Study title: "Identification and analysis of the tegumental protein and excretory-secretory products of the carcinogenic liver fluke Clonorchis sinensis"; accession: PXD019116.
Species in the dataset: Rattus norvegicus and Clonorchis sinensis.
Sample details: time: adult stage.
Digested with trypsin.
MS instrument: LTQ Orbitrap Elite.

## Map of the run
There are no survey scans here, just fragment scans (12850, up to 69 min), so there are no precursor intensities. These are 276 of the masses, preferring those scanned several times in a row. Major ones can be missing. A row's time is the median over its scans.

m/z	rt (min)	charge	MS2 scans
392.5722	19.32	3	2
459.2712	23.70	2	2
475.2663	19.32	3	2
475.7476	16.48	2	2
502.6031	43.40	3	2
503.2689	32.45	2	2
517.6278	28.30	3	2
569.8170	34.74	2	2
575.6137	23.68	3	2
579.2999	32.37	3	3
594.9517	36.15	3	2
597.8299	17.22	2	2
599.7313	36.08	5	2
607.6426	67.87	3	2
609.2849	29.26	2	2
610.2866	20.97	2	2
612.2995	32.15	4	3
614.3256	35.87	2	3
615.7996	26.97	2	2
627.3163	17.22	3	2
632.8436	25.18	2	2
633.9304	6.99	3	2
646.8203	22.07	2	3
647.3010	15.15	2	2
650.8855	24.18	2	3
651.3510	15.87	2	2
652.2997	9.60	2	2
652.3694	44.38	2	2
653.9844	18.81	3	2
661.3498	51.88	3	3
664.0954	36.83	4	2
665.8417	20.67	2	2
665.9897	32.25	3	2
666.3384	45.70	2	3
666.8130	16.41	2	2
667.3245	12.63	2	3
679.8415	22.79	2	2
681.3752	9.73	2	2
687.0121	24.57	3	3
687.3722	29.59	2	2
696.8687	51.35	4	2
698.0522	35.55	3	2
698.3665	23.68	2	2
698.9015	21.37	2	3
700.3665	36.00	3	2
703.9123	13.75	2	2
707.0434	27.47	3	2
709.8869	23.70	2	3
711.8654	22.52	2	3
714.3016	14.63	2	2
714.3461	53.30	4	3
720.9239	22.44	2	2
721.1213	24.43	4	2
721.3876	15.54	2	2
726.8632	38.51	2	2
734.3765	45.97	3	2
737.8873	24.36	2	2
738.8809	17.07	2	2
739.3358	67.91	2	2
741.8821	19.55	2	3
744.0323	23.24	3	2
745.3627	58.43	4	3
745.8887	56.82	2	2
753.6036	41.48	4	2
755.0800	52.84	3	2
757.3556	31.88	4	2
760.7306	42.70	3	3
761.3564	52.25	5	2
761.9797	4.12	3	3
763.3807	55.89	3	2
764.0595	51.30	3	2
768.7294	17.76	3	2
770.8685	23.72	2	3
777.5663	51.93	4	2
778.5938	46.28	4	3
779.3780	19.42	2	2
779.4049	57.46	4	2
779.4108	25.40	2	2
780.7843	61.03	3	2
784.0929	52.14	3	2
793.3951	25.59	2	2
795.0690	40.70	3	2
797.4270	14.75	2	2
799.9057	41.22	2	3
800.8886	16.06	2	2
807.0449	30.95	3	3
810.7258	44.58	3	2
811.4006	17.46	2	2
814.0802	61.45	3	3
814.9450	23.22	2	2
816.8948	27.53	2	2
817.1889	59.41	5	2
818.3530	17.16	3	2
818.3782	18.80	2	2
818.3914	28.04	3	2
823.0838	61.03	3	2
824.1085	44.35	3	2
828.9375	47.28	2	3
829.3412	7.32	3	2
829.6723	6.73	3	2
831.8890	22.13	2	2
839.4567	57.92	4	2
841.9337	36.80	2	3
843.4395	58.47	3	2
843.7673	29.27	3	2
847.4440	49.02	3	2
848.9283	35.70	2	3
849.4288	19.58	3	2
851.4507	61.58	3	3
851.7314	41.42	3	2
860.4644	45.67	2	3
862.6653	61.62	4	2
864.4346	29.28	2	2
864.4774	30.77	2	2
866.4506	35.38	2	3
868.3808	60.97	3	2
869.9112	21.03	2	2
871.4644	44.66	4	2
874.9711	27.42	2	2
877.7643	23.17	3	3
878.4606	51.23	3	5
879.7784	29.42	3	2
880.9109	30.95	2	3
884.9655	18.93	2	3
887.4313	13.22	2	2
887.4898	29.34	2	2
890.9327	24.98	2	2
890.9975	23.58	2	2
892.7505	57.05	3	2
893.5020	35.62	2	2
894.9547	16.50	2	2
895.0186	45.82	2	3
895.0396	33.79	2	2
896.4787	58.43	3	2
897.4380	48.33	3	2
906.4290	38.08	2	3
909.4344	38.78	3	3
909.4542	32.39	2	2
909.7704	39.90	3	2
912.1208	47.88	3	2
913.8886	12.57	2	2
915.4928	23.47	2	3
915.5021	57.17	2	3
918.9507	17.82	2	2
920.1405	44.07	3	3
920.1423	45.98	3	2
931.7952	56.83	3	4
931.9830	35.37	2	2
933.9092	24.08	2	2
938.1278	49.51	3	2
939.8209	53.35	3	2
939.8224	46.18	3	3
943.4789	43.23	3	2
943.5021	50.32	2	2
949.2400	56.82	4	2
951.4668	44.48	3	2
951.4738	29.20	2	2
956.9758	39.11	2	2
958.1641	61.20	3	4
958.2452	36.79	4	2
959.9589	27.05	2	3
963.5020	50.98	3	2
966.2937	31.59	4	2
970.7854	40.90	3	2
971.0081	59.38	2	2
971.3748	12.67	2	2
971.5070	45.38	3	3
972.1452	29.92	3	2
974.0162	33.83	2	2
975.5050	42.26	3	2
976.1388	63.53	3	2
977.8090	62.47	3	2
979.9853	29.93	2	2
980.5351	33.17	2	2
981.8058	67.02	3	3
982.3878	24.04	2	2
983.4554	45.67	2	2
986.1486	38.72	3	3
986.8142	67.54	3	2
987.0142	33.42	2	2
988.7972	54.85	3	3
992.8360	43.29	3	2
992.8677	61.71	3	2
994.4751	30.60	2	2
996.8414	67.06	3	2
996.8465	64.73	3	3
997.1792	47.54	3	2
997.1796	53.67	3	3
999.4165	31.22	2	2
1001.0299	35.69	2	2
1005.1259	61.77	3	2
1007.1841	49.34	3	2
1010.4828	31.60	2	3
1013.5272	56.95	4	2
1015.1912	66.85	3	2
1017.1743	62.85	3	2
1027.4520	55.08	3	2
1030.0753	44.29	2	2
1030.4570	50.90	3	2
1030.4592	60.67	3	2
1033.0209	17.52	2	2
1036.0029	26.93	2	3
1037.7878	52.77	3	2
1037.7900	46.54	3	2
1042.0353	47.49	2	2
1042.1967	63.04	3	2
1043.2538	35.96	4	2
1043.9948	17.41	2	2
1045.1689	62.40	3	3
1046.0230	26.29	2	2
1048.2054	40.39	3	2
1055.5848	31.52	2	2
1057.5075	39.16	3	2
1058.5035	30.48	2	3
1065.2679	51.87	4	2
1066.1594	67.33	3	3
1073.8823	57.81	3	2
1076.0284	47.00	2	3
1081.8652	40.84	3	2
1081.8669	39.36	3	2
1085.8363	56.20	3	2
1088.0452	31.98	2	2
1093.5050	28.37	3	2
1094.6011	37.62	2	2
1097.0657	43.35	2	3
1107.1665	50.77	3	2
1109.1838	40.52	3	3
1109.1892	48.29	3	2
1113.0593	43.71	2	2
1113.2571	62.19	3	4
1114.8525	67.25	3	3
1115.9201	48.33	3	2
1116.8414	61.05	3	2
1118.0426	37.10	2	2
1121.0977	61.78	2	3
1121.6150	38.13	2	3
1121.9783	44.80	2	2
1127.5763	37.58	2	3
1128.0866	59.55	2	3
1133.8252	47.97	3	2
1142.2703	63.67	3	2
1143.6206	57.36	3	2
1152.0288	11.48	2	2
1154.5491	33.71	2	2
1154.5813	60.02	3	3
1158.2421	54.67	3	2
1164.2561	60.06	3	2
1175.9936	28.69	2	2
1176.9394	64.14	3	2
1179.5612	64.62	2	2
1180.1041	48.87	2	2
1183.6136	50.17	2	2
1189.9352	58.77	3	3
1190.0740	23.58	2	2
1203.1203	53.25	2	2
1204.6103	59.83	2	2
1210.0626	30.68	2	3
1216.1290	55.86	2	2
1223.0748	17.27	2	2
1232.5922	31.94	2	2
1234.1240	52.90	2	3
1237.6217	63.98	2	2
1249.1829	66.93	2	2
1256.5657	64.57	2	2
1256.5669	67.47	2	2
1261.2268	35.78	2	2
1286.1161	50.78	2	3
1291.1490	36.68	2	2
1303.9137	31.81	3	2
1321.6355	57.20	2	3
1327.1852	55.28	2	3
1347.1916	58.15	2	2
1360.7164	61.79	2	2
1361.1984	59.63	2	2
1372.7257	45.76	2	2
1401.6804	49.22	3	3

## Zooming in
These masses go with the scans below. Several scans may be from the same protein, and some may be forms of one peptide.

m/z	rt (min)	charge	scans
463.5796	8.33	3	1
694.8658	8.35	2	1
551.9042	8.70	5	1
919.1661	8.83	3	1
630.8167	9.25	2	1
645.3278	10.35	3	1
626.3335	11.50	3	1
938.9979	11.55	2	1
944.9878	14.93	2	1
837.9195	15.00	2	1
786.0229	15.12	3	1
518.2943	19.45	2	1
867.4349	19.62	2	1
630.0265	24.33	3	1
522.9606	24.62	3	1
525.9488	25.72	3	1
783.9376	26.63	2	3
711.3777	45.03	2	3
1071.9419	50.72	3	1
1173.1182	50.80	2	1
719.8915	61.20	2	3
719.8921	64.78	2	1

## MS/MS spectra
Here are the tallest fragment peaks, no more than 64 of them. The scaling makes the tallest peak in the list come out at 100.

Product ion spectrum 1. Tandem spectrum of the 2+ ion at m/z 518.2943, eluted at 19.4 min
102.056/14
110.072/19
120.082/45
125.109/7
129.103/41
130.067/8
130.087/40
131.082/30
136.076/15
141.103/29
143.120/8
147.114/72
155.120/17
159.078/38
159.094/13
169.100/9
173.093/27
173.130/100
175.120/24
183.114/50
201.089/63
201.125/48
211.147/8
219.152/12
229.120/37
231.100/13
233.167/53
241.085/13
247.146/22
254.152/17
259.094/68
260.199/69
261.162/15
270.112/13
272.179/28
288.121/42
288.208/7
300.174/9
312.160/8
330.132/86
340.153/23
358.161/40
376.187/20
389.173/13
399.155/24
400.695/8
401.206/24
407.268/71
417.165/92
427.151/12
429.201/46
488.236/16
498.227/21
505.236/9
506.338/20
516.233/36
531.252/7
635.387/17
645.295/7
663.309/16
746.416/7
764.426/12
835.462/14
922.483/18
Rank 1: LSAEEVFIK (99%)
Protein: Myoglobin (CSKR_112293, Q8T6J8)
Fragment matches: 102.056 [immonium E] | 120.082 [immonium F] | 129.103 [y1-18] | 130.087 [y1-17] | 147.114 [y1] | 173.130 [a2] | 183.114 [b2-18] | 201.125 [b2] | 254.152 [b3-18] | 260.199 [y2] | 270.112 [internal SAE-18] | 288.121 [internal SAE] | 330.132 [internal AEE] | 340.153 [internal EEV-18] | 358.161 [internal EEV] | 376.187 [internal EVF] | 401.206 [b4] | 407.268 [y3] | 417.165 [internal SAEE] | 429.201 [internal AEEV] | 505.236 [internal EEVF] | 506.338 [y4] | 635.387 [y5] | 746.416 [y6-18] | 764.426 [y6] | 835.462 [y7]

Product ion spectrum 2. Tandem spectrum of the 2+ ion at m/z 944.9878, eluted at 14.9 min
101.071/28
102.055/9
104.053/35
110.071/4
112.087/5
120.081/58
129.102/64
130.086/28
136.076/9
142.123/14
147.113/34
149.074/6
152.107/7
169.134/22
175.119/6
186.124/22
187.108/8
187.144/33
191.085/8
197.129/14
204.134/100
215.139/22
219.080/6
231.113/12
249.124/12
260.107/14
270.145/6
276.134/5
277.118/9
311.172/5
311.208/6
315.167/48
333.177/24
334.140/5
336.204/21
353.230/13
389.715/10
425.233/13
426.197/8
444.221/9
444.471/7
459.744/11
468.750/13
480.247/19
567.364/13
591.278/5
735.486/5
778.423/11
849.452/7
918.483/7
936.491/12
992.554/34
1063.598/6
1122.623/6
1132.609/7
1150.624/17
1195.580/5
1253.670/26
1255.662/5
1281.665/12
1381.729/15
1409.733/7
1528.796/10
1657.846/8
Rank 1: LTPVRPVNDASMQFEGK (99%)
Protein: Desmoplakin SH3 domain-containing protein (CLF_110325, G7YKJ4)
Fragment matches: 101.071 [immonium Q] | 102.055 [immonium E] | 104.053 [immonium M] | 112.087 [immonium R-17] | 120.081 [immonium F] | 129.102 [y1-18] | 130.086 [y1-17] | 147.113 [y1] | 186.124 [y2-18] | 187.108 [y2-17] | 187.144 [a2] | 191.085 [internal SM-28] | 197.129 [b2-18] | 204.134 [y2] | 215.139 [b2] | 219.080 [internal SM] | 249.124 [internal FE-28] | 260.107 [internal MQ] | 276.134 [internal QF] | 277.118 [internal FE] | 311.172 [internal PVN] | 315.167 [y3-18] | 333.177 [y3] | 334.140 [internal FEG] | 353.230 [internal PVR] | 426.197 [internal PVND] | 480.247 [y4] | 567.364 [b5] | 591.278 [y5-17] | 992.554 [b9] | 1063.598 [b10] | 1122.623 [a11] | 1132.609 [b11-18] | 1150.624 [b11] | 1253.670 [a12] | 1281.665 [b12] | 1381.729 [a13] | 1409.733 [b13]

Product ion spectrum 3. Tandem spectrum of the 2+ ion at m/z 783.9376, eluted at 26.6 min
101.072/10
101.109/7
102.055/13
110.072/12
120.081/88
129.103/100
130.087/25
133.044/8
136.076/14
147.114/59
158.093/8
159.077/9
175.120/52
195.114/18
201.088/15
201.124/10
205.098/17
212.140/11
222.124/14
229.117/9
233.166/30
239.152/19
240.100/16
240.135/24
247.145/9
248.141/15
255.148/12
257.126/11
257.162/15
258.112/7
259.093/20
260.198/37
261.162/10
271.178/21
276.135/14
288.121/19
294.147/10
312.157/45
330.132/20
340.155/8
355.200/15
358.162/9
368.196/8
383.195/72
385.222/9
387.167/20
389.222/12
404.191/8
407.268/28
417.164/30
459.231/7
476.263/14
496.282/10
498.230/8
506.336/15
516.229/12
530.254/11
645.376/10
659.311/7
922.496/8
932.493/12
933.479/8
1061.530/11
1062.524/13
Relative to scan 1, the neutral mass is about 531.29 Da heavier. Recurring here: that scan's y1, y2, y3 and y4. Moved by the same mass: that scan's b4 to 932.493 (b8 here).
Rank 1: KQQFLSAEEVFIK (99%)
Protein: Myoglobin (CSKR_112293, Q8T6J8)
Fragment matches: 101.072 [immonium Q] | 101.109 [a1] | 102.055 [immonium E] | 120.081 [immonium F] | 129.103 [y1-18] | 130.087 [y1-17] | 147.114 [y1] | 239.152 [b2-18] | 240.135 [b2-17] | 257.162 [b2] | 260.198 [y2] | 288.121 [internal SAE] | 330.132 [internal AEE] | 340.155 [internal EEV-18] | 358.162 [internal EEV] | 368.196 [b3-17] | 385.222 [b3] | 389.222 [internal QFL] | 407.268 [y3] | 417.164 [internal SAEE] | 506.336 [y4] | 645.376 [b5] | 922.496 [y8] | 932.493 [b8] | 1061.530 [b9] | 1062.524 [b9 M+1]

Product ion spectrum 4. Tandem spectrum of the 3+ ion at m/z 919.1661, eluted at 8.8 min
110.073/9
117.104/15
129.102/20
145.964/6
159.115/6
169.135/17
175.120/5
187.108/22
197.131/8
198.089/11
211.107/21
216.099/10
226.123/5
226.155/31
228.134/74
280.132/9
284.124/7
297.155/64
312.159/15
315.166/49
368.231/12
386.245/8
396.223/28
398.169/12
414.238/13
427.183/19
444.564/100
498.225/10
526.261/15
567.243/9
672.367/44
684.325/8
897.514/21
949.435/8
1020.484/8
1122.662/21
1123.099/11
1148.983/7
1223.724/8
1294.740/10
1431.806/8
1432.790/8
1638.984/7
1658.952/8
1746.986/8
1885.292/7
Rank 1: VQSVVPVDDASVQHATPKPKPGENKK (90%)
Protein: Desmoplakin SH3 domain-containing protein (CLF_110325, G7YKJ4)
Fragment matches: 110.073 [immonium H] | 129.102 [y1-18] | 187.108 [internal SV] | 198.089 [internal QS-18] | 211.107 [b2-17] | 216.099 [internal QS] | 226.155 [internal PK] | 228.134 [b2] | 284.124 [internal PGE] | 297.155 [b3-18] | 315.166 [b3] | 396.223 [b4-18] | 398.169 [internal PGEN] | 414.238 [b4] | 427.183 [internal PVDD] | 526.261 [internal PGENK] | 672.367 [y6] | 897.514 [y8] | 1122.662 [y10] | 1294.740 [y12] | 1431.806 [y13]

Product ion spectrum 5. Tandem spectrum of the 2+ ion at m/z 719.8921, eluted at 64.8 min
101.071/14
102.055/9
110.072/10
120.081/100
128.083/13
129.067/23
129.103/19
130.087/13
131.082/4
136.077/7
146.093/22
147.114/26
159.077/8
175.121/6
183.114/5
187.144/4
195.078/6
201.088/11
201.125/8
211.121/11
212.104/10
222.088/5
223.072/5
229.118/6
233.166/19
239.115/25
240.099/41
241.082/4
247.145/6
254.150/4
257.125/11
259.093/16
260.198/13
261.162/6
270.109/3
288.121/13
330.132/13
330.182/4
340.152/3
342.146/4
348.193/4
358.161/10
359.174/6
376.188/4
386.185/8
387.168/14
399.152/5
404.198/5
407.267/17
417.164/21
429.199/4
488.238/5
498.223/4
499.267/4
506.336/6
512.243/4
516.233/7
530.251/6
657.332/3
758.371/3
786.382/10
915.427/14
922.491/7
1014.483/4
Against scan 3, this peptide measures about 128.09 Da lighter. The peaks in common include that scan's y1, y2, y3, y4 and y8. Shifted by that mass: that scan's b3 to 257.125 (b2 here).
Rank 1: QQFLSAEEVFIK (99%)
Protein: Myoglobin (CSKR_112293, Q8T6J8)
Fragment matches: 101.071 [a1] | 102.055 [immonium E] | 120.081 [immonium F] | 129.103 [y1-18] | 130.087 [y1-17] | 131.082 [internal SA-28] | 147.114 [y1] | 159.077 [internal SA] | 183.114 [internal LS-18] | 201.088 [internal AE] | 201.125 [internal LS] | 229.118 [internal EV] | 233.166 [internal FL-28] | 239.115 [b2-18] | 240.099 [b2-17] | 241.082 [internal EE-18] | 247.145 [internal VF] | 257.125 [b2] | 259.093 [internal EE] | 260.198 [y2] | 261.162 [internal FL] | 270.109 [internal SAE-18] | 288.121 [internal SAE] | 330.132 [internal AEE] | 330.182 [internal FLS-18] | 340.152 [internal EEV-18] | 348.193 [internal FLS] | 358.161 [internal EEV] | 376.188 [internal EVF] | 386.185 [b3-18] | 387.168 [b3-17] | 404.198 [b3] | 407.267 [y3] | 417.164 [internal SAEE] | 429.199 [internal AEEV] | 499.267 [b4-18] | 506.336 [y4] | 657.332 [b6-18] | 786.382 [b7-18] | 915.427 [b8-18] | 922.491 [y8]

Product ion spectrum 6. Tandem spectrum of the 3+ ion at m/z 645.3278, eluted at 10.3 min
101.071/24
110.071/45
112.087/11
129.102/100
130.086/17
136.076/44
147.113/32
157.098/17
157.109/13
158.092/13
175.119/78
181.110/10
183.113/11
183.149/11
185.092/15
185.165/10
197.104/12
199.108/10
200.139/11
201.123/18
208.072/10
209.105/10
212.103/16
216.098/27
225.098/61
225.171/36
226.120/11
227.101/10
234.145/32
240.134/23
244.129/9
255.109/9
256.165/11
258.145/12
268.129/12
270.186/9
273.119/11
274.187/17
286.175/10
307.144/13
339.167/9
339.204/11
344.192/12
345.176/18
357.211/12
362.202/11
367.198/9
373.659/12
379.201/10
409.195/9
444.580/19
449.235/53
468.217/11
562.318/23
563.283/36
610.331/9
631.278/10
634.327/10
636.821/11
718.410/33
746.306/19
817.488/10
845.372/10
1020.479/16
Rank 1: SHKDYDVGSQVGVISQSK (99%)
Protein: Desmoplakin SH3 domain-containing protein (CLF_110325, G7YKJ4)
Fragment matches: 101.071 [immonium Q] | 110.071 [immonium H] | 129.102 [y1-18] | 130.086 [y1-17] | 136.076 [immonium Y] | 147.113 [y1] | 197.104 [a2] | 225.098 [b2] | 226.120 [internal VGS-18] | 234.145 [y2] | 244.129 [internal VGS] | 255.109 [internal GSQ-18] | 256.165 [internal VGV] | 273.119 [internal GSQ] | 307.144 [b5-18^2] | 344.192 [y3-18] | 345.176 [y3-17] | 357.211 [internal GVIS] | 362.202 [y3] | 373.659 [b6^2] | 449.235 [y4] | 468.217 [b4] | 562.318 [y5] | 631.278 [b5] | 718.410 [y7] | 746.306 [b6] | 817.488 [y8] | 845.372 [b7]

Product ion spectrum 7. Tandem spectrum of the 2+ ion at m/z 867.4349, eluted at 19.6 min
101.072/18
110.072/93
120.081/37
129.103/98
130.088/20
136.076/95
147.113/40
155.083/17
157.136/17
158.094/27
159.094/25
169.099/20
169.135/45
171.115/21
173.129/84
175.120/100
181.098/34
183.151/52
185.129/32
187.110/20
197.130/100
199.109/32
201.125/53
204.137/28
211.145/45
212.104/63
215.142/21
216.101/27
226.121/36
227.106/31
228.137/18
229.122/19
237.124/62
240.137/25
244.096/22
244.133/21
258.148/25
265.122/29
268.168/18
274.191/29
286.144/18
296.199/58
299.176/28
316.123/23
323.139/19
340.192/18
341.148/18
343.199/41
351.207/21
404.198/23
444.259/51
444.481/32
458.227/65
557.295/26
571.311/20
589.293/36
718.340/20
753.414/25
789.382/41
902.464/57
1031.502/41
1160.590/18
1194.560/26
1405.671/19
Rank 1: SLAGPNYELAEGEEVR (99%)
Protein: Desmoplakin SH3 domain-containing protein (CLF_110325, G7YKJ4)
Fragment matches: 136.076 [immonium Y] | 158.094 [y1-17] | 173.129 [a2] | 175.120 [y1] | 201.125 [b2] | 226.121 [internal AGP] | 274.191 [y2] | 589.293 [y5] | 718.340 [y6] | 789.382 [y7] | 902.464 [y8] | 1031.502 [y9] | 1194.560 [y10] | 1405.671 [y12]

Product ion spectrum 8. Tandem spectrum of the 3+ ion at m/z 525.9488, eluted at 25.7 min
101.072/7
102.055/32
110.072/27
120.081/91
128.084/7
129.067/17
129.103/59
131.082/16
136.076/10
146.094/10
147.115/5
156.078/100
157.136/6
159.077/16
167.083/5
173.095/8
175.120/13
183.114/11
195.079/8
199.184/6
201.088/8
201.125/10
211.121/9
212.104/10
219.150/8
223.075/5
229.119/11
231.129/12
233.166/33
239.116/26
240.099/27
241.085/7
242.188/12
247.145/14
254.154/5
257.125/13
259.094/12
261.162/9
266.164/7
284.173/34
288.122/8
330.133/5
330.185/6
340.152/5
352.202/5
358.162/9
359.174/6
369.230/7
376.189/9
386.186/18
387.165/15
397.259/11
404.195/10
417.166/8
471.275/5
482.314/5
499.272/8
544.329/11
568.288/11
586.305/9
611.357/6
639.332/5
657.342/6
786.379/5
Compared with scan 5, the neutral mass is about 137.05 Da heavier. Shared peaks include scan 5's b2 and b3. Moved by the same mass: that scan's y1 to 284.173 (y2 here), y2 to 397.259 (y3 here), y3 to 544.329 (y4 here).
Rank 1: QQFLSAEEVFIKH (99%)
Protein: Myoglobin (CSKR_112293, Q8T6J8)
Fragment matches: 101.072 [a1] | 102.055 [immonium E] | 110.072 [immonium H] | 120.081 [immonium F] | 131.082 [internal SA-28] | 156.078 [y1] | 159.077 [internal SA] | 173.095 [internal AE-28] | 183.114 [internal LS-18] | 201.088 [internal AE] | 201.125 [internal LS] | 219.150 [internal VF-28] | 229.119 [internal EV] | 233.166 [internal FL-28] | 239.116 [b2-18] | 240.099 [b2-17] | 241.085 [internal EE-18] | 242.188 [internal IK] | 247.145 [internal VF] | 257.125 [b2] | 259.094 [internal EE] | 261.162 [internal FL] | 266.164 [y2-18] | 284.173 [y2] | 288.122 [internal SAE] | 330.133 [internal AEE] | 340.152 [internal EEV-18] | 358.162 [internal EEV] | 376.189 [internal EVF] | 386.186 [b3-18] | 387.165 [b3-17] | 397.259 [y3] | 404.195 [b3] | 417.166 [internal SAEE] | 499.272 [b4-18] | 544.329 [y4] | 586.305 [b5-18] | 657.342 [b6-18] | 786.379 [b7-18]

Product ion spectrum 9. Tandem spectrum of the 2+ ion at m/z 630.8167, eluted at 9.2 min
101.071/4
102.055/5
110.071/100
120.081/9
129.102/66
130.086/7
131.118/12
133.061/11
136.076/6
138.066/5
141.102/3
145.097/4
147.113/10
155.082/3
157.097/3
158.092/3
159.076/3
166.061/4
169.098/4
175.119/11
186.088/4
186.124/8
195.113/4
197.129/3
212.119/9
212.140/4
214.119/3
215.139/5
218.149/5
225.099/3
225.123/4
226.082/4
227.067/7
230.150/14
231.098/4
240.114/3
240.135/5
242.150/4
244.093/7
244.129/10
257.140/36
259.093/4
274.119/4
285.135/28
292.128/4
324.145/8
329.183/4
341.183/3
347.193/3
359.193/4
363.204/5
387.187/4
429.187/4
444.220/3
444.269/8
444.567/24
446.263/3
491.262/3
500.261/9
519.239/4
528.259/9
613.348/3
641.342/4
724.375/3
Rank 1: HFSGVLTKEEN (99%)
Protein: Myoglobin (CSKR_112293, Q8T6J8)
Fragment matches: 102.055 [immonium E] | 110.071 [immonium H] | 120.081 [immonium F] | 129.102 [internal GV-28] | 133.061 [y1] | 157.097 [internal GV] | 197.129 [internal LT-18] | 212.140 [internal TK-18] | 215.139 [internal LT] | 230.150 [internal TK] | 231.098 [internal EE-28] | 244.093 [y2-18] | 244.129 [internal SGV] | 257.140 [a2] | 259.093 [internal EE] | 274.119 [internal FSG-18] | 285.135 [b2] | 292.128 [internal FSG] | 341.183 [internal TKE-18] | 359.193 [internal TKE] | 387.187 [internal KEE] | 429.187 [b4] | 491.262 [b9-18^2] | 500.261 [b9^2] | 519.239 [y4] | 528.259 [b5] | 613.348 [a6] | 641.342 [b6] | 724.375 [b7-18]

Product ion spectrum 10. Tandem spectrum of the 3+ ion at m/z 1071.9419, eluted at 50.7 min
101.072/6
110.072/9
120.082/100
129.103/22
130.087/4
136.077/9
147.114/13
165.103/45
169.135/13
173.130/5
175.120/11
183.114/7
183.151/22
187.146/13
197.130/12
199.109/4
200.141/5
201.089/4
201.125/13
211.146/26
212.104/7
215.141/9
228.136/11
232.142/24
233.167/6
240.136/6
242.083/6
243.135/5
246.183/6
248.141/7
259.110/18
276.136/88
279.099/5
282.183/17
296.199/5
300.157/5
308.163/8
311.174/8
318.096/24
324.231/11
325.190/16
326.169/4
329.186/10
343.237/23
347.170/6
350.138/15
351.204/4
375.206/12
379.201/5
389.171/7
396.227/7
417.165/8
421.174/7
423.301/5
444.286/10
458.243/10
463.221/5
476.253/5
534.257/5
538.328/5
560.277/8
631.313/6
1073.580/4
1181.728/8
Rank 1: FQVTINPLAYDAIIESEKPILVDTVTPVK (90%)
Protein: Desmoplakin SH3 domain-containing protein (CLF_110325, G7YKJ4)
Fragment matches: 101.072 [immonium Q] | 120.082 [immonium F] | 129.103 [y1-18] | 130.087 [y1-17] | 136.077 [immonium Y] | 147.114 [y1] | 246.183 [y2] | 248.141 [a2] | 259.110 [b2-17] | 276.136 [b2] | 282.183 [internal PLA] | 300.157 [internal DAI] | 311.174 [internal QVT-18] | 324.231 [internal PIL] | 325.190 [internal INP] | 329.186 [internal QVT] | 343.237 [y3] | 350.138 [internal AYD] | 375.206 [b3] | 396.227 [internal NPLA] | 421.174 [internal AYDA] | 423.301 [internal PILV] | 444.286 [y4] | 458.243 [b4-18] | 463.221 [internal LAYD] | 476.253 [b4] | 538.328 [internal PILVD] | 560.277 [internal PLAYD] | 631.313 [internal PLAYDA] | 1181.728 [y11]

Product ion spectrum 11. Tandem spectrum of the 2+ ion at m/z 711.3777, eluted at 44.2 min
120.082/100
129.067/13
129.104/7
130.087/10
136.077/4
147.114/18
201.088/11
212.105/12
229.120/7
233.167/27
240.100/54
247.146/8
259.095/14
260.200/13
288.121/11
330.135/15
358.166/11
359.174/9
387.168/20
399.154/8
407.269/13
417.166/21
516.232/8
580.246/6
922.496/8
Relative to scan 5, this peptide measures about 17.03 Da lighter. The peaks in common include scan 5's y1, y2, y3 and y8. Moved by the same mass: scan 5's b2 to 240.100, b3 to 387.168.
Rank 1: [-17.0265]-QQFLSAEEVFIK (99%)
Protein: Myoglobin (CSKR_112293, Q8T6J8)
Fragment matches: 120.082 [immonium F] | 129.104 [y1-18] | 130.087 [y1-17] | 147.114 [y1] | 201.088 [internal AE] | 212.105 [a2] | 229.120 [internal EV] | 240.100 [b2] | 247.146 [internal VF] | 259.095 [internal EE] | 260.200 [y2] | 288.121 [internal SAE] | 330.135 [internal AEE] | 358.166 [internal EEV] | 359.174 [a3] | 387.168 [b3] | 407.269 [y3] | 417.166 [internal SAEE] | 922.496 [y8]

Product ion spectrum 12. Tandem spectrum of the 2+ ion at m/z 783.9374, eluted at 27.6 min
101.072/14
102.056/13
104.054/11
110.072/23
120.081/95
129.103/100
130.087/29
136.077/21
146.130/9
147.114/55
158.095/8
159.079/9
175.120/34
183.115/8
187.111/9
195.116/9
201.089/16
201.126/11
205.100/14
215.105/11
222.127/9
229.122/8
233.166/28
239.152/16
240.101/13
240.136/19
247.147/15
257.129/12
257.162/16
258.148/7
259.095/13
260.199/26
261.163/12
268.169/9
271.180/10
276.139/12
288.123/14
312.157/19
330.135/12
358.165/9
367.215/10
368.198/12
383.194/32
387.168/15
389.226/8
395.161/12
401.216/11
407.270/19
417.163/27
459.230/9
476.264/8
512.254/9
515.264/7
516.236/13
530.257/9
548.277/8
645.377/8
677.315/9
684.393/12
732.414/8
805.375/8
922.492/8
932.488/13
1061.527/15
The same precursor as scan 3. Shared peaks include scan 3's b2, b5, b8, b9, y1, y2, y3 and y8.
Rank 1: KQQFLSAEEVFIK (99%)
Protein: Myoglobin (CSKR_112293, Q8T6J8)
Fragment matches: 101.072 [immonium Q] | 102.056 [immonium E] | 120.081 [immonium F] | 129.103 [y1-18] | 130.087 [y1-17] | 147.114 [y1] | 239.152 [b2-18] | 240.136 [b2-17] | 257.162 [b2] | 260.199 [y2] | 288.123 [internal SAE] | 358.165 [internal EEV] | 367.215 [b3-18] | 368.198 [b3-17] | 407.270 [y3] | 417.163 [internal SAEE] | 515.264 [b4-17] | 645.377 [b5] | 732.414 [b6] | 922.492 [y8] | 932.488 [b8] | 1061.527 [b9]

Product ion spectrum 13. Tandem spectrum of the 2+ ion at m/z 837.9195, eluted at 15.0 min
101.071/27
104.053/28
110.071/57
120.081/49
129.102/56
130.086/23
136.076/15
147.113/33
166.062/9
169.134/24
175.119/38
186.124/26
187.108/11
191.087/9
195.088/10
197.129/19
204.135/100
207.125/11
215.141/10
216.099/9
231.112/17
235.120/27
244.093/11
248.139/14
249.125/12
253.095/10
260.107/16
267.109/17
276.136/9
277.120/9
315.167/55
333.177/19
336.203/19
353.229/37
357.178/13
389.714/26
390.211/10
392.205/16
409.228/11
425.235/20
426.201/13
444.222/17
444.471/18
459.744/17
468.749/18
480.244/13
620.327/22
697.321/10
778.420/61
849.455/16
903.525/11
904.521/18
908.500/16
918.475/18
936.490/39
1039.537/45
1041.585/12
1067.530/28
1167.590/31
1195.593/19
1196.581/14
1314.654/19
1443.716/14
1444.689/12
Against scan 2, the neutral mass is about 214.14 Da lighter. The peaks in common include scan 2's y1, y2, y3 and y4. Moved by the same mass: that scan's b5 to 353.229 (b3 here), b9 to 778.420 (b7 here), b10 to 849.455 (b8 here), b11 to 936.490 (b9 here), b12 to 1067.530 (b10 here).
Rank 1: PVRPVNDASMQFEGK (99%)
Protein: Desmoplakin SH3 domain-containing protein (CLF_110325, G7YKJ4)
Fragment matches: 101.071 [immonium Q] | 104.053 [immonium M] | 120.081 [immonium F] | 129.102 [y1-18] | 130.086 [y1-17] | 147.113 [y1] | 169.134 [a2] | 186.124 [y2-18] | 187.108 [y2-17] | 197.129 [b2] | 204.135 [y2] | 248.139 [internal QF-28] | 249.125 [internal FE-28] | 260.107 [internal MQ] | 276.136 [internal QF] | 277.120 [internal FE] | 315.167 [y3-18] | 333.177 [y3] | 336.203 [b3-17] | 353.229 [b3] | 389.714 [b7^2] | 425.235 [b8^2] | 426.201 [internal PVND] | 459.744 [b9-18^2] | 468.749 [b9^2] | 480.244 [y4] | 778.420 [b7] | 849.455 [b8] | 908.500 [a9] | 918.475 [b9-18] | 936.490 [b9] | 1039.537 [a10] | 1067.530 [b10] | 1167.590 [a11] | 1195.593 [b11]

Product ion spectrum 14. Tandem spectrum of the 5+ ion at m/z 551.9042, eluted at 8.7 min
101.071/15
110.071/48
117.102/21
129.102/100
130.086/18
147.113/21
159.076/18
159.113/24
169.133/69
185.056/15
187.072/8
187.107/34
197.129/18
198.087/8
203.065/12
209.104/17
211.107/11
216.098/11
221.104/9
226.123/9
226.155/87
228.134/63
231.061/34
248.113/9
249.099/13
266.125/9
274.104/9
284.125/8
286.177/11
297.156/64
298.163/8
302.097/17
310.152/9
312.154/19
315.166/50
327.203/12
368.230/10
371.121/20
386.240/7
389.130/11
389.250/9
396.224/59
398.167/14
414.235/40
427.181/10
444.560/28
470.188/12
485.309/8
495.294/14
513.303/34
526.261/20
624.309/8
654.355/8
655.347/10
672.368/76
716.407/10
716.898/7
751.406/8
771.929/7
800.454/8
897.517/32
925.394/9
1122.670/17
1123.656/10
The same neutral mass as scan 4, in a different charge state and at about the same time. Recurring here: scan 4's b2, b3, b4, y6, y8 and y10.
Rank 1: VQSVVPVDDASVQHATPKPKPGENKK (90%)
Protein: Desmoplakin SH3 domain-containing protein (CLF_110325, G7YKJ4)
Fragment matches: 101.071 [immonium Q] | 110.071 [immonium H] | 129.102 [y1-18] | 130.086 [y1-17] | 147.113 [y1] | 159.076 [internal AS] | 159.113 [internal SV-28] | 169.133 [internal VP-28] | 187.072 [internal DA] | 187.107 [internal SV] | 197.129 [internal VP] | 198.087 [internal QS-18] | 203.065 [internal DD-28] | 209.104 [internal HA] | 211.107 [b2-17] | 216.098 [internal QS] | 226.155 [internal PK] | 228.134 [b2] | 231.061 [internal DD] | 266.125 [internal QH] | 274.104 [internal DAS] | 284.125 [internal PGE] | 286.177 [internal SVV] | 297.156 [b3-18] | 302.097 [internal DDA] | 310.152 [internal HAT] | 312.154 [internal PVD] | 315.166 [b3] | 327.203 [internal TPK] | 386.240 [a4] | 389.130 [internal DDAS] | 389.250 [y3] | 396.224 [b4-18] | 398.167 [internal PGEN] | 414.235 [b4] | 427.181 [internal PVDD] | 485.309 [a5] | 495.294 [b5-18] | 513.303 [b5] | 526.261 [internal PGENK] | 654.355 [y6-18] | 655.347 [y6-17] | 672.368 [y6] | 716.407 [y13^2] | 771.929 [y14-17^2] | 897.517 [y8] | 1122.670 [y10]

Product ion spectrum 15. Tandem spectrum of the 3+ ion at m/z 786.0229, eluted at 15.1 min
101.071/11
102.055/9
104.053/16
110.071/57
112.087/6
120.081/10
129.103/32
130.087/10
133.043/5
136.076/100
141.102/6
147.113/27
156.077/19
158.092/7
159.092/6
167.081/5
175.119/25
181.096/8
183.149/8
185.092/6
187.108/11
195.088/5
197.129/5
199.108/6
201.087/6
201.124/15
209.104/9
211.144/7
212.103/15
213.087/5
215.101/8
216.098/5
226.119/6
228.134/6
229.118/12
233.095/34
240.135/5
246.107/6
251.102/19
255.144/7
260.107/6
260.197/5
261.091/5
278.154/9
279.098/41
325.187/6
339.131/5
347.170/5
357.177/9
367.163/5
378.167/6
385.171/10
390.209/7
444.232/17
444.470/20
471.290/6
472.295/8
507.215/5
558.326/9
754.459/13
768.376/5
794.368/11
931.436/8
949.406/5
Rank 1: YDVEMQSGTVTDVHGTQTEMK (90%)
Protein: Desmoplakin SH3 domain-containing protein (CLF_110325, G7YKJ4)
Fragment matches: 101.071 [immonium Q] | 102.055 [immonium E] | 104.053 [immonium M] | 110.071 [immonium H] | 129.103 [y1-18] | 130.087 [y1-17] | 136.076 [immonium Y] | 147.113 [y1] | 246.107 [internal SGT] | 251.102 [a2] | 261.091 [b2-18] | 278.154 [y2] | 279.098 [b2] | 378.167 [b3] | 507.215 [b4] | 794.368 [y7] | 931.436 [y8]

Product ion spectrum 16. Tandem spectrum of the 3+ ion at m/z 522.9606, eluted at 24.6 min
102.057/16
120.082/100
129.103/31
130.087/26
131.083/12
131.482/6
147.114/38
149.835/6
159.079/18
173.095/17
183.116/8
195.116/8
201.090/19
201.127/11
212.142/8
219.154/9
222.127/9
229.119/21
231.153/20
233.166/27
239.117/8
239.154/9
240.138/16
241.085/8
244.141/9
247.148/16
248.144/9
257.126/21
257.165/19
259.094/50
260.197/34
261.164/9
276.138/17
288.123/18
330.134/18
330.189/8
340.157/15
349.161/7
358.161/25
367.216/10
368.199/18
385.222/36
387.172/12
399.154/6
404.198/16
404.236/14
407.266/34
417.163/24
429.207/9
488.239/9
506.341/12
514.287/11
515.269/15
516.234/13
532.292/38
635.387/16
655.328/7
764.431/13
The same neutral mass as scan 12, at another charge, but 3 min earlier. The peaks in common include that scan's b2, y1, y2 and y3.
Rank 1: KQQFLSAEEVFIK (99%)
Protein: Myoglobin (CSKR_112293, Q8T6J8)
Fragment matches: 102.057 [immonium E] | 120.082 [immonium F] | 129.103 [y1-18] | 130.087 [y1-17] | 131.083 [internal SA-28] | 147.114 [y1] | 159.079 [internal SA] | 173.095 [internal AE-28] | 201.090 [internal AE] | 229.119 [internal EV] | 233.166 [internal FL-28] | 239.154 [b2-18] | 240.138 [b2-17] | 241.085 [internal EE-18] | 247.148 [internal VF] | 248.144 [internal QF-28] | 257.126 [internal QQ] | 257.165 [b2] | 259.094 [internal EE] | 260.197 [y2] | 261.164 [internal FL] | 276.138 [internal QF] | 288.123 [internal SAE] | 330.134 [internal AEE] | 358.161 [internal EEV] | 367.216 [b3-18] | 368.199 [b3-17] | 385.222 [b3] | 404.198 [internal QQF] | 407.266 [y3] | 417.163 [internal SAEE] | 506.341 [y4] | 514.287 [b4-18] | 515.269 [b4-17] | 532.292 [b4] | 635.387 [y5] | 764.431 [y6]

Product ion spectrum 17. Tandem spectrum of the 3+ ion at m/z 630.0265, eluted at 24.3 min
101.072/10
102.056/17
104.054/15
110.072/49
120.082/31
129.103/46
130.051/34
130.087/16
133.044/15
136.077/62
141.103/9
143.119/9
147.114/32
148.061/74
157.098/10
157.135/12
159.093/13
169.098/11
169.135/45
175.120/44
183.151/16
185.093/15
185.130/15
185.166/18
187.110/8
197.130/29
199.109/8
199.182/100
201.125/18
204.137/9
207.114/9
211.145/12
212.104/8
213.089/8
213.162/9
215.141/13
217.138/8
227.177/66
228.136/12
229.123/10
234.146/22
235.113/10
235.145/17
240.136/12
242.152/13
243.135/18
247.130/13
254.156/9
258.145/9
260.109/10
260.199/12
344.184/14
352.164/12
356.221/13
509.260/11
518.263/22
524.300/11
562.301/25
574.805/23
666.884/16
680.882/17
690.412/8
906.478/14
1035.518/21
Rank 1: LLESEKPLHVDVIAPVE (90%)
Protein: Desmoplakin SH3 domain-containing protein (CLF_110325, G7YKJ4)
Fragment matches: 102.056 [immonium E] | 110.072 [immonium H] | 130.051 [y1-18] | 148.061 [y1] | 199.182 [a2] | 227.177 [b2] | 229.123 [y2-18] | 247.130 [y2] | 344.184 [y3] | 352.164 [internal HVD] | 356.221 [b3] | 524.300 [b9^2] | 562.301 [internal PLHVD] | 680.882 [b12^2]

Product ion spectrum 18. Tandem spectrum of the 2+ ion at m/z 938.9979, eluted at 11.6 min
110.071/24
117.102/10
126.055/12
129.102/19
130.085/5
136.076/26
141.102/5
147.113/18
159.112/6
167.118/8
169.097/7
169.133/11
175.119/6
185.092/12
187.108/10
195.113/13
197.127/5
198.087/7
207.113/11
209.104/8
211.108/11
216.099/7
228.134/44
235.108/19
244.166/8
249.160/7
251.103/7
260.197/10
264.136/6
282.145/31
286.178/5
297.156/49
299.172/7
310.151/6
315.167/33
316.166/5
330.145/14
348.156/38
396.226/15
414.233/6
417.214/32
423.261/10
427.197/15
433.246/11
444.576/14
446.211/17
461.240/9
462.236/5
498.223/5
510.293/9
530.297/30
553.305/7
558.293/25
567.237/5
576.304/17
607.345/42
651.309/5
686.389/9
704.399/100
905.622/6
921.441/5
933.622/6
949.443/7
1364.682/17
Relative to scan 4, the neutral mass is about 878.50 Da lighter. Shared peaks include scan 4's b2, b3 and b4. Shifted by that mass: that scan's y10 to 244.166 (y2 here), y13 to 553.305 (y5 here).
Rank 1: VQSVVPVDDASVQHATPK (90%)
Protein: Desmoplakin SH3 domain-containing protein (CLF_110325, G7YKJ4)
Fragment matches: 110.071 [immonium H] | 129.102 [y1-18] | 130.085 [y1-17] | 147.113 [y1] | 211.108 [b2-17] | 228.134 [b2] | 244.166 [y2] | 286.178 [internal SVV] | 297.156 [b3-18] | 310.151 [internal HAT] | 315.167 [b3] | 396.226 [b4-18] | 414.233 [b4] | 461.240 [y9-17^2] | 498.223 [internal PVDDA] | 553.305 [y5] | 1364.682 [y13]

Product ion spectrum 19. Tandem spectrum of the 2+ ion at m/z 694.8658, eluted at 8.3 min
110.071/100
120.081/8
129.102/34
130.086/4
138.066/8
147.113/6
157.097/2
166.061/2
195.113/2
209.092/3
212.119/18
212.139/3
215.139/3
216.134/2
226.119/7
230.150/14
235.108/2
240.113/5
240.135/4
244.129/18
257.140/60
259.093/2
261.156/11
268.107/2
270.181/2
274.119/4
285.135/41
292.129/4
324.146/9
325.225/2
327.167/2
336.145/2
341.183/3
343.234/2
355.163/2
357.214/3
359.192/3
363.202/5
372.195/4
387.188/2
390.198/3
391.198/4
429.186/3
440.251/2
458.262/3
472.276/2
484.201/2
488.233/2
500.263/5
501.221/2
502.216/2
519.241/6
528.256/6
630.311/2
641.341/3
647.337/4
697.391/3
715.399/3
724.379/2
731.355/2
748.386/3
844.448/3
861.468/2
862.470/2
Compared with scan 9, this peptide measures about 128.10 Da heavier. Shared peaks include scan 9's b2, b4, b5, b6 and b9^2. Shifted by that mass: scan 9's y1 to 261.156 (y2 here), y4 to 647.337 (y5 here).
Rank 1: HFSGVLTKEENK (99%)
Protein: Myoglobin (CSKR_112293, Q8T6J8)
Fragment matches: 110.071 [immonium H] | 120.081 [immonium F] | 129.102 [y1-18] | 130.086 [y1-17] | 147.113 [y1] | 157.097 [internal GV] | 212.139 [internal TK-18] | 215.139 [internal LT] | 230.150 [internal TK] | 235.108 [internal FS] | 244.129 [y2-17] | 257.140 [a2] | 259.093 [internal EE] | 261.156 [y2] | 270.181 [internal GVL] | 274.119 [internal FSG-18] | 285.135 [b2] | 292.129 [internal FSG] | 325.225 [internal LTK-18] | 341.183 [internal TKE-18] | 343.234 [internal LTK] | 357.214 [internal SGVL] | 359.192 [internal TKE] | 387.188 [internal KEE] | 390.198 [y3] | 391.198 [internal FSGV] | 429.186 [b4] | 472.276 [internal LTKE] | 488.233 [internal TKEE] | 500.263 [b9^2] | 502.216 [y4-17] | 519.241 [y4] | 528.256 [b5] | 630.311 [y5-17] | 641.341 [b6] | 647.337 [y5] | 724.379 [b7-18] | 731.355 [y6-17] | 748.386 [y6] | 844.448 [y7-17] | 861.468 [y7]

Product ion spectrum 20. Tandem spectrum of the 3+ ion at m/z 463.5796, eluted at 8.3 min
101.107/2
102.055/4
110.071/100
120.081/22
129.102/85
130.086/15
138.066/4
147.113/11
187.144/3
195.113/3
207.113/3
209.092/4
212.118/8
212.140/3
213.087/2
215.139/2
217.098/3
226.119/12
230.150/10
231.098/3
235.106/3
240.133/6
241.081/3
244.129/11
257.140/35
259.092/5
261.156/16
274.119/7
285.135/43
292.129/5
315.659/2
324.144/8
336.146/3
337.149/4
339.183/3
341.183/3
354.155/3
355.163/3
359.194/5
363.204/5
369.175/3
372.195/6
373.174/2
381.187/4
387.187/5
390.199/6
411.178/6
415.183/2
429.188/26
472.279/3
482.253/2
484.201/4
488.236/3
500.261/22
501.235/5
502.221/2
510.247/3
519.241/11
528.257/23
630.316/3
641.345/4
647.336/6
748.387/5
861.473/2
Same neutral mass as scan 19, at another charge and at about the same time. The peaks in common include scan 19's b9^2, y1, y2, y3, y4, y5, y6 and y7.
Rank 1: HFSGVLTKEENK (99%)
Protein: Myoglobin (CSKR_112293, Q8T6J8)
Fragment matches: 101.107 [immonium K] | 102.055 [immonium E] | 110.071 [immonium H] | 120.081 [immonium F] | 129.102 [y1-18] | 130.086 [y1-17] | 147.113 [y1] | 187.144 [internal LT-28] | 207.113 [internal FS-28] | 212.140 [internal TK-18] | 215.139 [internal LT] | 217.098 [internal FS-18] | 230.150 [internal TK] | 231.098 [internal EE-28] | 235.106 [internal FS] | 241.081 [internal EE-18] | 244.129 [y2-17] | 257.140 [a2] | 259.092 [internal EE] | 261.156 [y2] | 274.119 [internal FSG-18] | 285.135 [b2] | 292.129 [internal FSG] | 315.659 [y5-17^2] | 341.183 [internal TKE-18] | 354.155 [b3-18] | 359.194 [internal TKE] | 369.175 [internal KEE-18] | 373.174 [y3-17] | 387.187 [internal KEE] | 390.199 [y3] | 411.178 [b4-18] | 429.188 [b4] | 472.279 [internal LTKE] | 488.236 [internal TKEE] | 500.261 [b9^2] | 501.235 [y4-18] | 510.247 [b5-18] | 519.241 [y4] | 528.257 [b5] | 630.316 [y5-17] | 641.345 [b6] | 647.336 [y5] | 748.387 [y6] | 861.473 [y7]

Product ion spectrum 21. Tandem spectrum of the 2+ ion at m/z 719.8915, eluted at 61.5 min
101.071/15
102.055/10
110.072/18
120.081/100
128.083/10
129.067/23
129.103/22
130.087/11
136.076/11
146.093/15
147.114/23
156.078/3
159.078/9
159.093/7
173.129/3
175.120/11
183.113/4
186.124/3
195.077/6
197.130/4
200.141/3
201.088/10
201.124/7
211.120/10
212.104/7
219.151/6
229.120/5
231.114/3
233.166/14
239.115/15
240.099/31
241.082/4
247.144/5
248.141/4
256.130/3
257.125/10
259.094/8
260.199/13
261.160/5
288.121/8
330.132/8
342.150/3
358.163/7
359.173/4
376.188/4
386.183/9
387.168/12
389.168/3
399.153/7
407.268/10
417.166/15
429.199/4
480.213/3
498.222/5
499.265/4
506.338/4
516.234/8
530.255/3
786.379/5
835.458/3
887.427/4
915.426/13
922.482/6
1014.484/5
The same precursor as scan 5, but 3 min earlier. Shared peaks include that scan's b2, y1, y2, y3, y4 and y8.
Rank 1: QQFLSAEEVFIK (99%)
Protein: Myoglobin (CSKR_112293, Q8T6J8)
Fragment matches: 101.071 [a1] | 102.055 [immonium E] | 120.081 [immonium F] | 129.103 [y1-18] | 130.087 [y1-17] | 147.114 [y1] | 159.078 [internal SA] | 173.129 [internal LS-28] | 183.113 [internal LS-18] | 201.088 [internal AE] | 201.124 [internal LS] | 219.151 [internal VF-28] | 229.120 [internal EV] | 233.166 [internal FL-28] | 239.115 [b2-18] | 240.099 [b2-17] | 241.082 [internal EE-18] | 247.144 [internal VF] | 257.125 [b2] | 259.094 [internal EE] | 260.199 [y2] | 261.160 [internal FL] | 288.121 [internal SAE] | 330.132 [internal AEE] | 358.163 [internal EEV] | 376.188 [internal EVF] | 386.183 [b3-18] | 387.168 [b3-17] | 407.268 [y3] | 417.166 [internal SAEE] | 429.199 [internal AEEV] | 499.265 [b4-18] | 506.338 [y4] | 786.379 [b7-18] | 835.458 [y7] | 915.426 [b8-18] | 922.482 [y8] | 1014.484 [b9-18]

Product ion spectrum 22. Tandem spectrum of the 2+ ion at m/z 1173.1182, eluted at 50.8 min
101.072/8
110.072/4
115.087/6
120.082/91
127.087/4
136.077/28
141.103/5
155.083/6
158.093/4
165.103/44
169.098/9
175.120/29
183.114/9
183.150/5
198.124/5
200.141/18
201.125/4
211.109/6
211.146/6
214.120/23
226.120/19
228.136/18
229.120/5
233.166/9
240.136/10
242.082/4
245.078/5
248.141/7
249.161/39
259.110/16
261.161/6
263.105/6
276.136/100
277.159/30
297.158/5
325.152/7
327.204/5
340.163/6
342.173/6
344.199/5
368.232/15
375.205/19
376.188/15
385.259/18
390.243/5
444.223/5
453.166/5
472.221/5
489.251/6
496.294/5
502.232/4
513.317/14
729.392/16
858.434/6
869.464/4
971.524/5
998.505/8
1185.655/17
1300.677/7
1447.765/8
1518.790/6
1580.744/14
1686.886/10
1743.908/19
Rank 1: FQVNIGPAAFDTLLESEQPLR (99%)
Protein: Desmoplakin SH3 domain-containing protein (CLF_110325, G7YKJ4)
Fragment matches: 101.072 [immonium Q] | 120.082 [immonium F] | 127.087 [internal GP-28] | 141.103 [internal PA-28] | 155.083 [internal GP] | 158.093 [y1-17] | 169.098 [internal PA] | 175.120 [y1] | 183.150 [internal PL-28] | 198.124 [internal QP-28] | 200.141 [internal QV-28] | 211.146 [internal PL] | 214.120 [internal VN] | 226.120 [internal QP] | 228.136 [internal QV] | 240.136 [internal PAA] | 248.141 [a2] | 259.110 [b2-17] | 263.105 [internal FD] | 276.136 [b2] | 297.158 [internal GPAA] | 327.204 [internal VNI] | 368.232 [y3-17] | 375.205 [b3] | 385.259 [y3] | 472.221 [b4-17] | 489.251 [b4] | 496.294 [y4-17] | 502.232 [internal PAAFD] | 513.317 [y4] | 729.392 [y6] | 858.434 [y7] | 971.524 [y8] | 1185.655 [y10] | 1300.677 [y11] | 1447.765 [y12] | 1518.790 [y13] | 1686.886 [y15] | 1743.908 [y16]

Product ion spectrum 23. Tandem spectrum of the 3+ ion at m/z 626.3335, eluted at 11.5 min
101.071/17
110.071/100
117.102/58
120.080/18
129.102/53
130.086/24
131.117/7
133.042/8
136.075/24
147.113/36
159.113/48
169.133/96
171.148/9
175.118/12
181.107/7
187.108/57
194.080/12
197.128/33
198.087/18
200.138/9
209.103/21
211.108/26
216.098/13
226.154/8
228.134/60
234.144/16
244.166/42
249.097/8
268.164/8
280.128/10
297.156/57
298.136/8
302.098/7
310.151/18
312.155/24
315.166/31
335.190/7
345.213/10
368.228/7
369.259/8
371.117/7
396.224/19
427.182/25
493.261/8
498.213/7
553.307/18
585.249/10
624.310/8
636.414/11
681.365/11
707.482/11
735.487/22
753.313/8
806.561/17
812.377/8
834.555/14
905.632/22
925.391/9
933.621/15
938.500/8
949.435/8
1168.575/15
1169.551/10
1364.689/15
The same neutral mass as scan 18, at another charge and at about the same time. Recurring here: scan 18's b2, b3, y1, y2, y5 and y13.
Rank 1: VQSVVPVDDASVQHATPK (99%)
Protein: Desmoplakin SH3 domain-containing protein (CLF_110325, G7YKJ4)
Fragment matches: 101.071 [immonium Q] | 110.071 [immonium H] | 129.102 [y1-18] | 130.086 [y1-17] | 147.113 [y1] | 200.138 [a2] | 211.108 [b2-17] | 226.154 [y2-18] | 228.134 [b2] | 244.166 [y2] | 297.156 [b3-18] | 298.136 [b3-17] | 302.098 [internal DDA] | 310.151 [internal HAT] | 312.155 [internal PVD] | 315.166 [b3] | 345.213 [y3] | 396.224 [b4-18] | 427.182 [internal PVDD] | 553.307 [y5] | 585.249 [internal PVDDAS] | 681.365 [y6] | 938.500 [y9] | 1168.575 [y11] | 1364.689 [y13]

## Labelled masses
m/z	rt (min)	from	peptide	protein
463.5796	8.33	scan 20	HFSGVLTKEENK	Myoglobin (Q8T6J8)
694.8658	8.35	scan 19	HFSGVLTKEENK	Myoglobin (Q8T6J8)
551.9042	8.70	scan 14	VQSVVPVDDASVQHATPKPKPGENKK	Desmoplakin SH3 domain-containing protein (G7YKJ4)
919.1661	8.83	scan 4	VQSVVPVDDASVQHATPKPKPGENKK	Desmoplakin SH3 domain-containing protein (G7YKJ4)
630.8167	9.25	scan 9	HFSGVLTKEEN	Myoglobin (Q8T6J8)
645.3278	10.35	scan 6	SHKDYDVGSQVGVISQSK	Desmoplakin SH3 domain-containing protein (G7YKJ4)
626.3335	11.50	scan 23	VQSVVPVDDASVQHATPK	Desmoplakin SH3 domain-containing protein (G7YKJ4)
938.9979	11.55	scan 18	VQSVVPVDDASVQHATPK	Desmoplakin SH3 domain-containing protein (G7YKJ4)
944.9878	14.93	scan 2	LTPVRPVNDASMQFEGK	Desmoplakin SH3 domain-containing protein (G7YKJ4)
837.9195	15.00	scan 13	PVRPVNDASMQFEGK	Desmoplakin SH3 domain-containing protein (G7YKJ4)
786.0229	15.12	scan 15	YDVEMQSGTVTDVHGTQTEMK	Desmoplakin SH3 domain-containing protein (G7YKJ4)
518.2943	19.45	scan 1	LSAEEVFIK	Myoglobin (Q8T6J8)
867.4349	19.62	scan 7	SLAGPNYELAEGEEVR	Desmoplakin SH3 domain-containing protein (G7YKJ4)
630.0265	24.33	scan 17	LLESEKPLHVDVIAPVE	Desmoplakin SH3 domain-containing protein (G7YKJ4)
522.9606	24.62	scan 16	KQQFLSAEEVFIK	Myoglobin (Q8T6J8)
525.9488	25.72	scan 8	QQFLSAEEVFIKH	Myoglobin (Q8T6J8)
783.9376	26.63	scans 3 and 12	KQQFLSAEEVFIK	Myoglobin (Q8T6J8)
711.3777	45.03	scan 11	[-17.0265]-QQFLSAEEVFIK	Myoglobin (Q8T6J8)
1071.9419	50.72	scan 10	FQVTINPLAYDAIIESEKPILVDTVTPVK	Desmoplakin SH3 domain-containing protein (G7YKJ4)
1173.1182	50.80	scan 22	FQVNIGPAAFDTLLESEQPLR	Desmoplakin SH3 domain-containing protein (G7YKJ4)
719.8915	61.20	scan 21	QQFLSAEEVFIK	Myoglobin (Q8T6J8)
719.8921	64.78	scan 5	QQFLSAEEVFIK	Myoglobin (Q8T6J8)

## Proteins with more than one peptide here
- Scans 1, 3, 5, 8, 9, 11, 12, 16, 19, 20 and 21: 6 peptides of Myoglobin (CSKR_112293, Q8T6J8). These scans cover residues 107-131 of its 150 residues.
- Scans 2, 4, 6, 7, 10, 13, 14, 15, 17, 18, 22 and 23: 10 peptides of Desmoplakin SH3 domain-containing protein (CLF_110325, G7YKJ4). These scans cover residues 490-505, 1253-1270, 1444-1472, 1576-1643, 1694-1710 and 1718-1734 of its 4930 residues.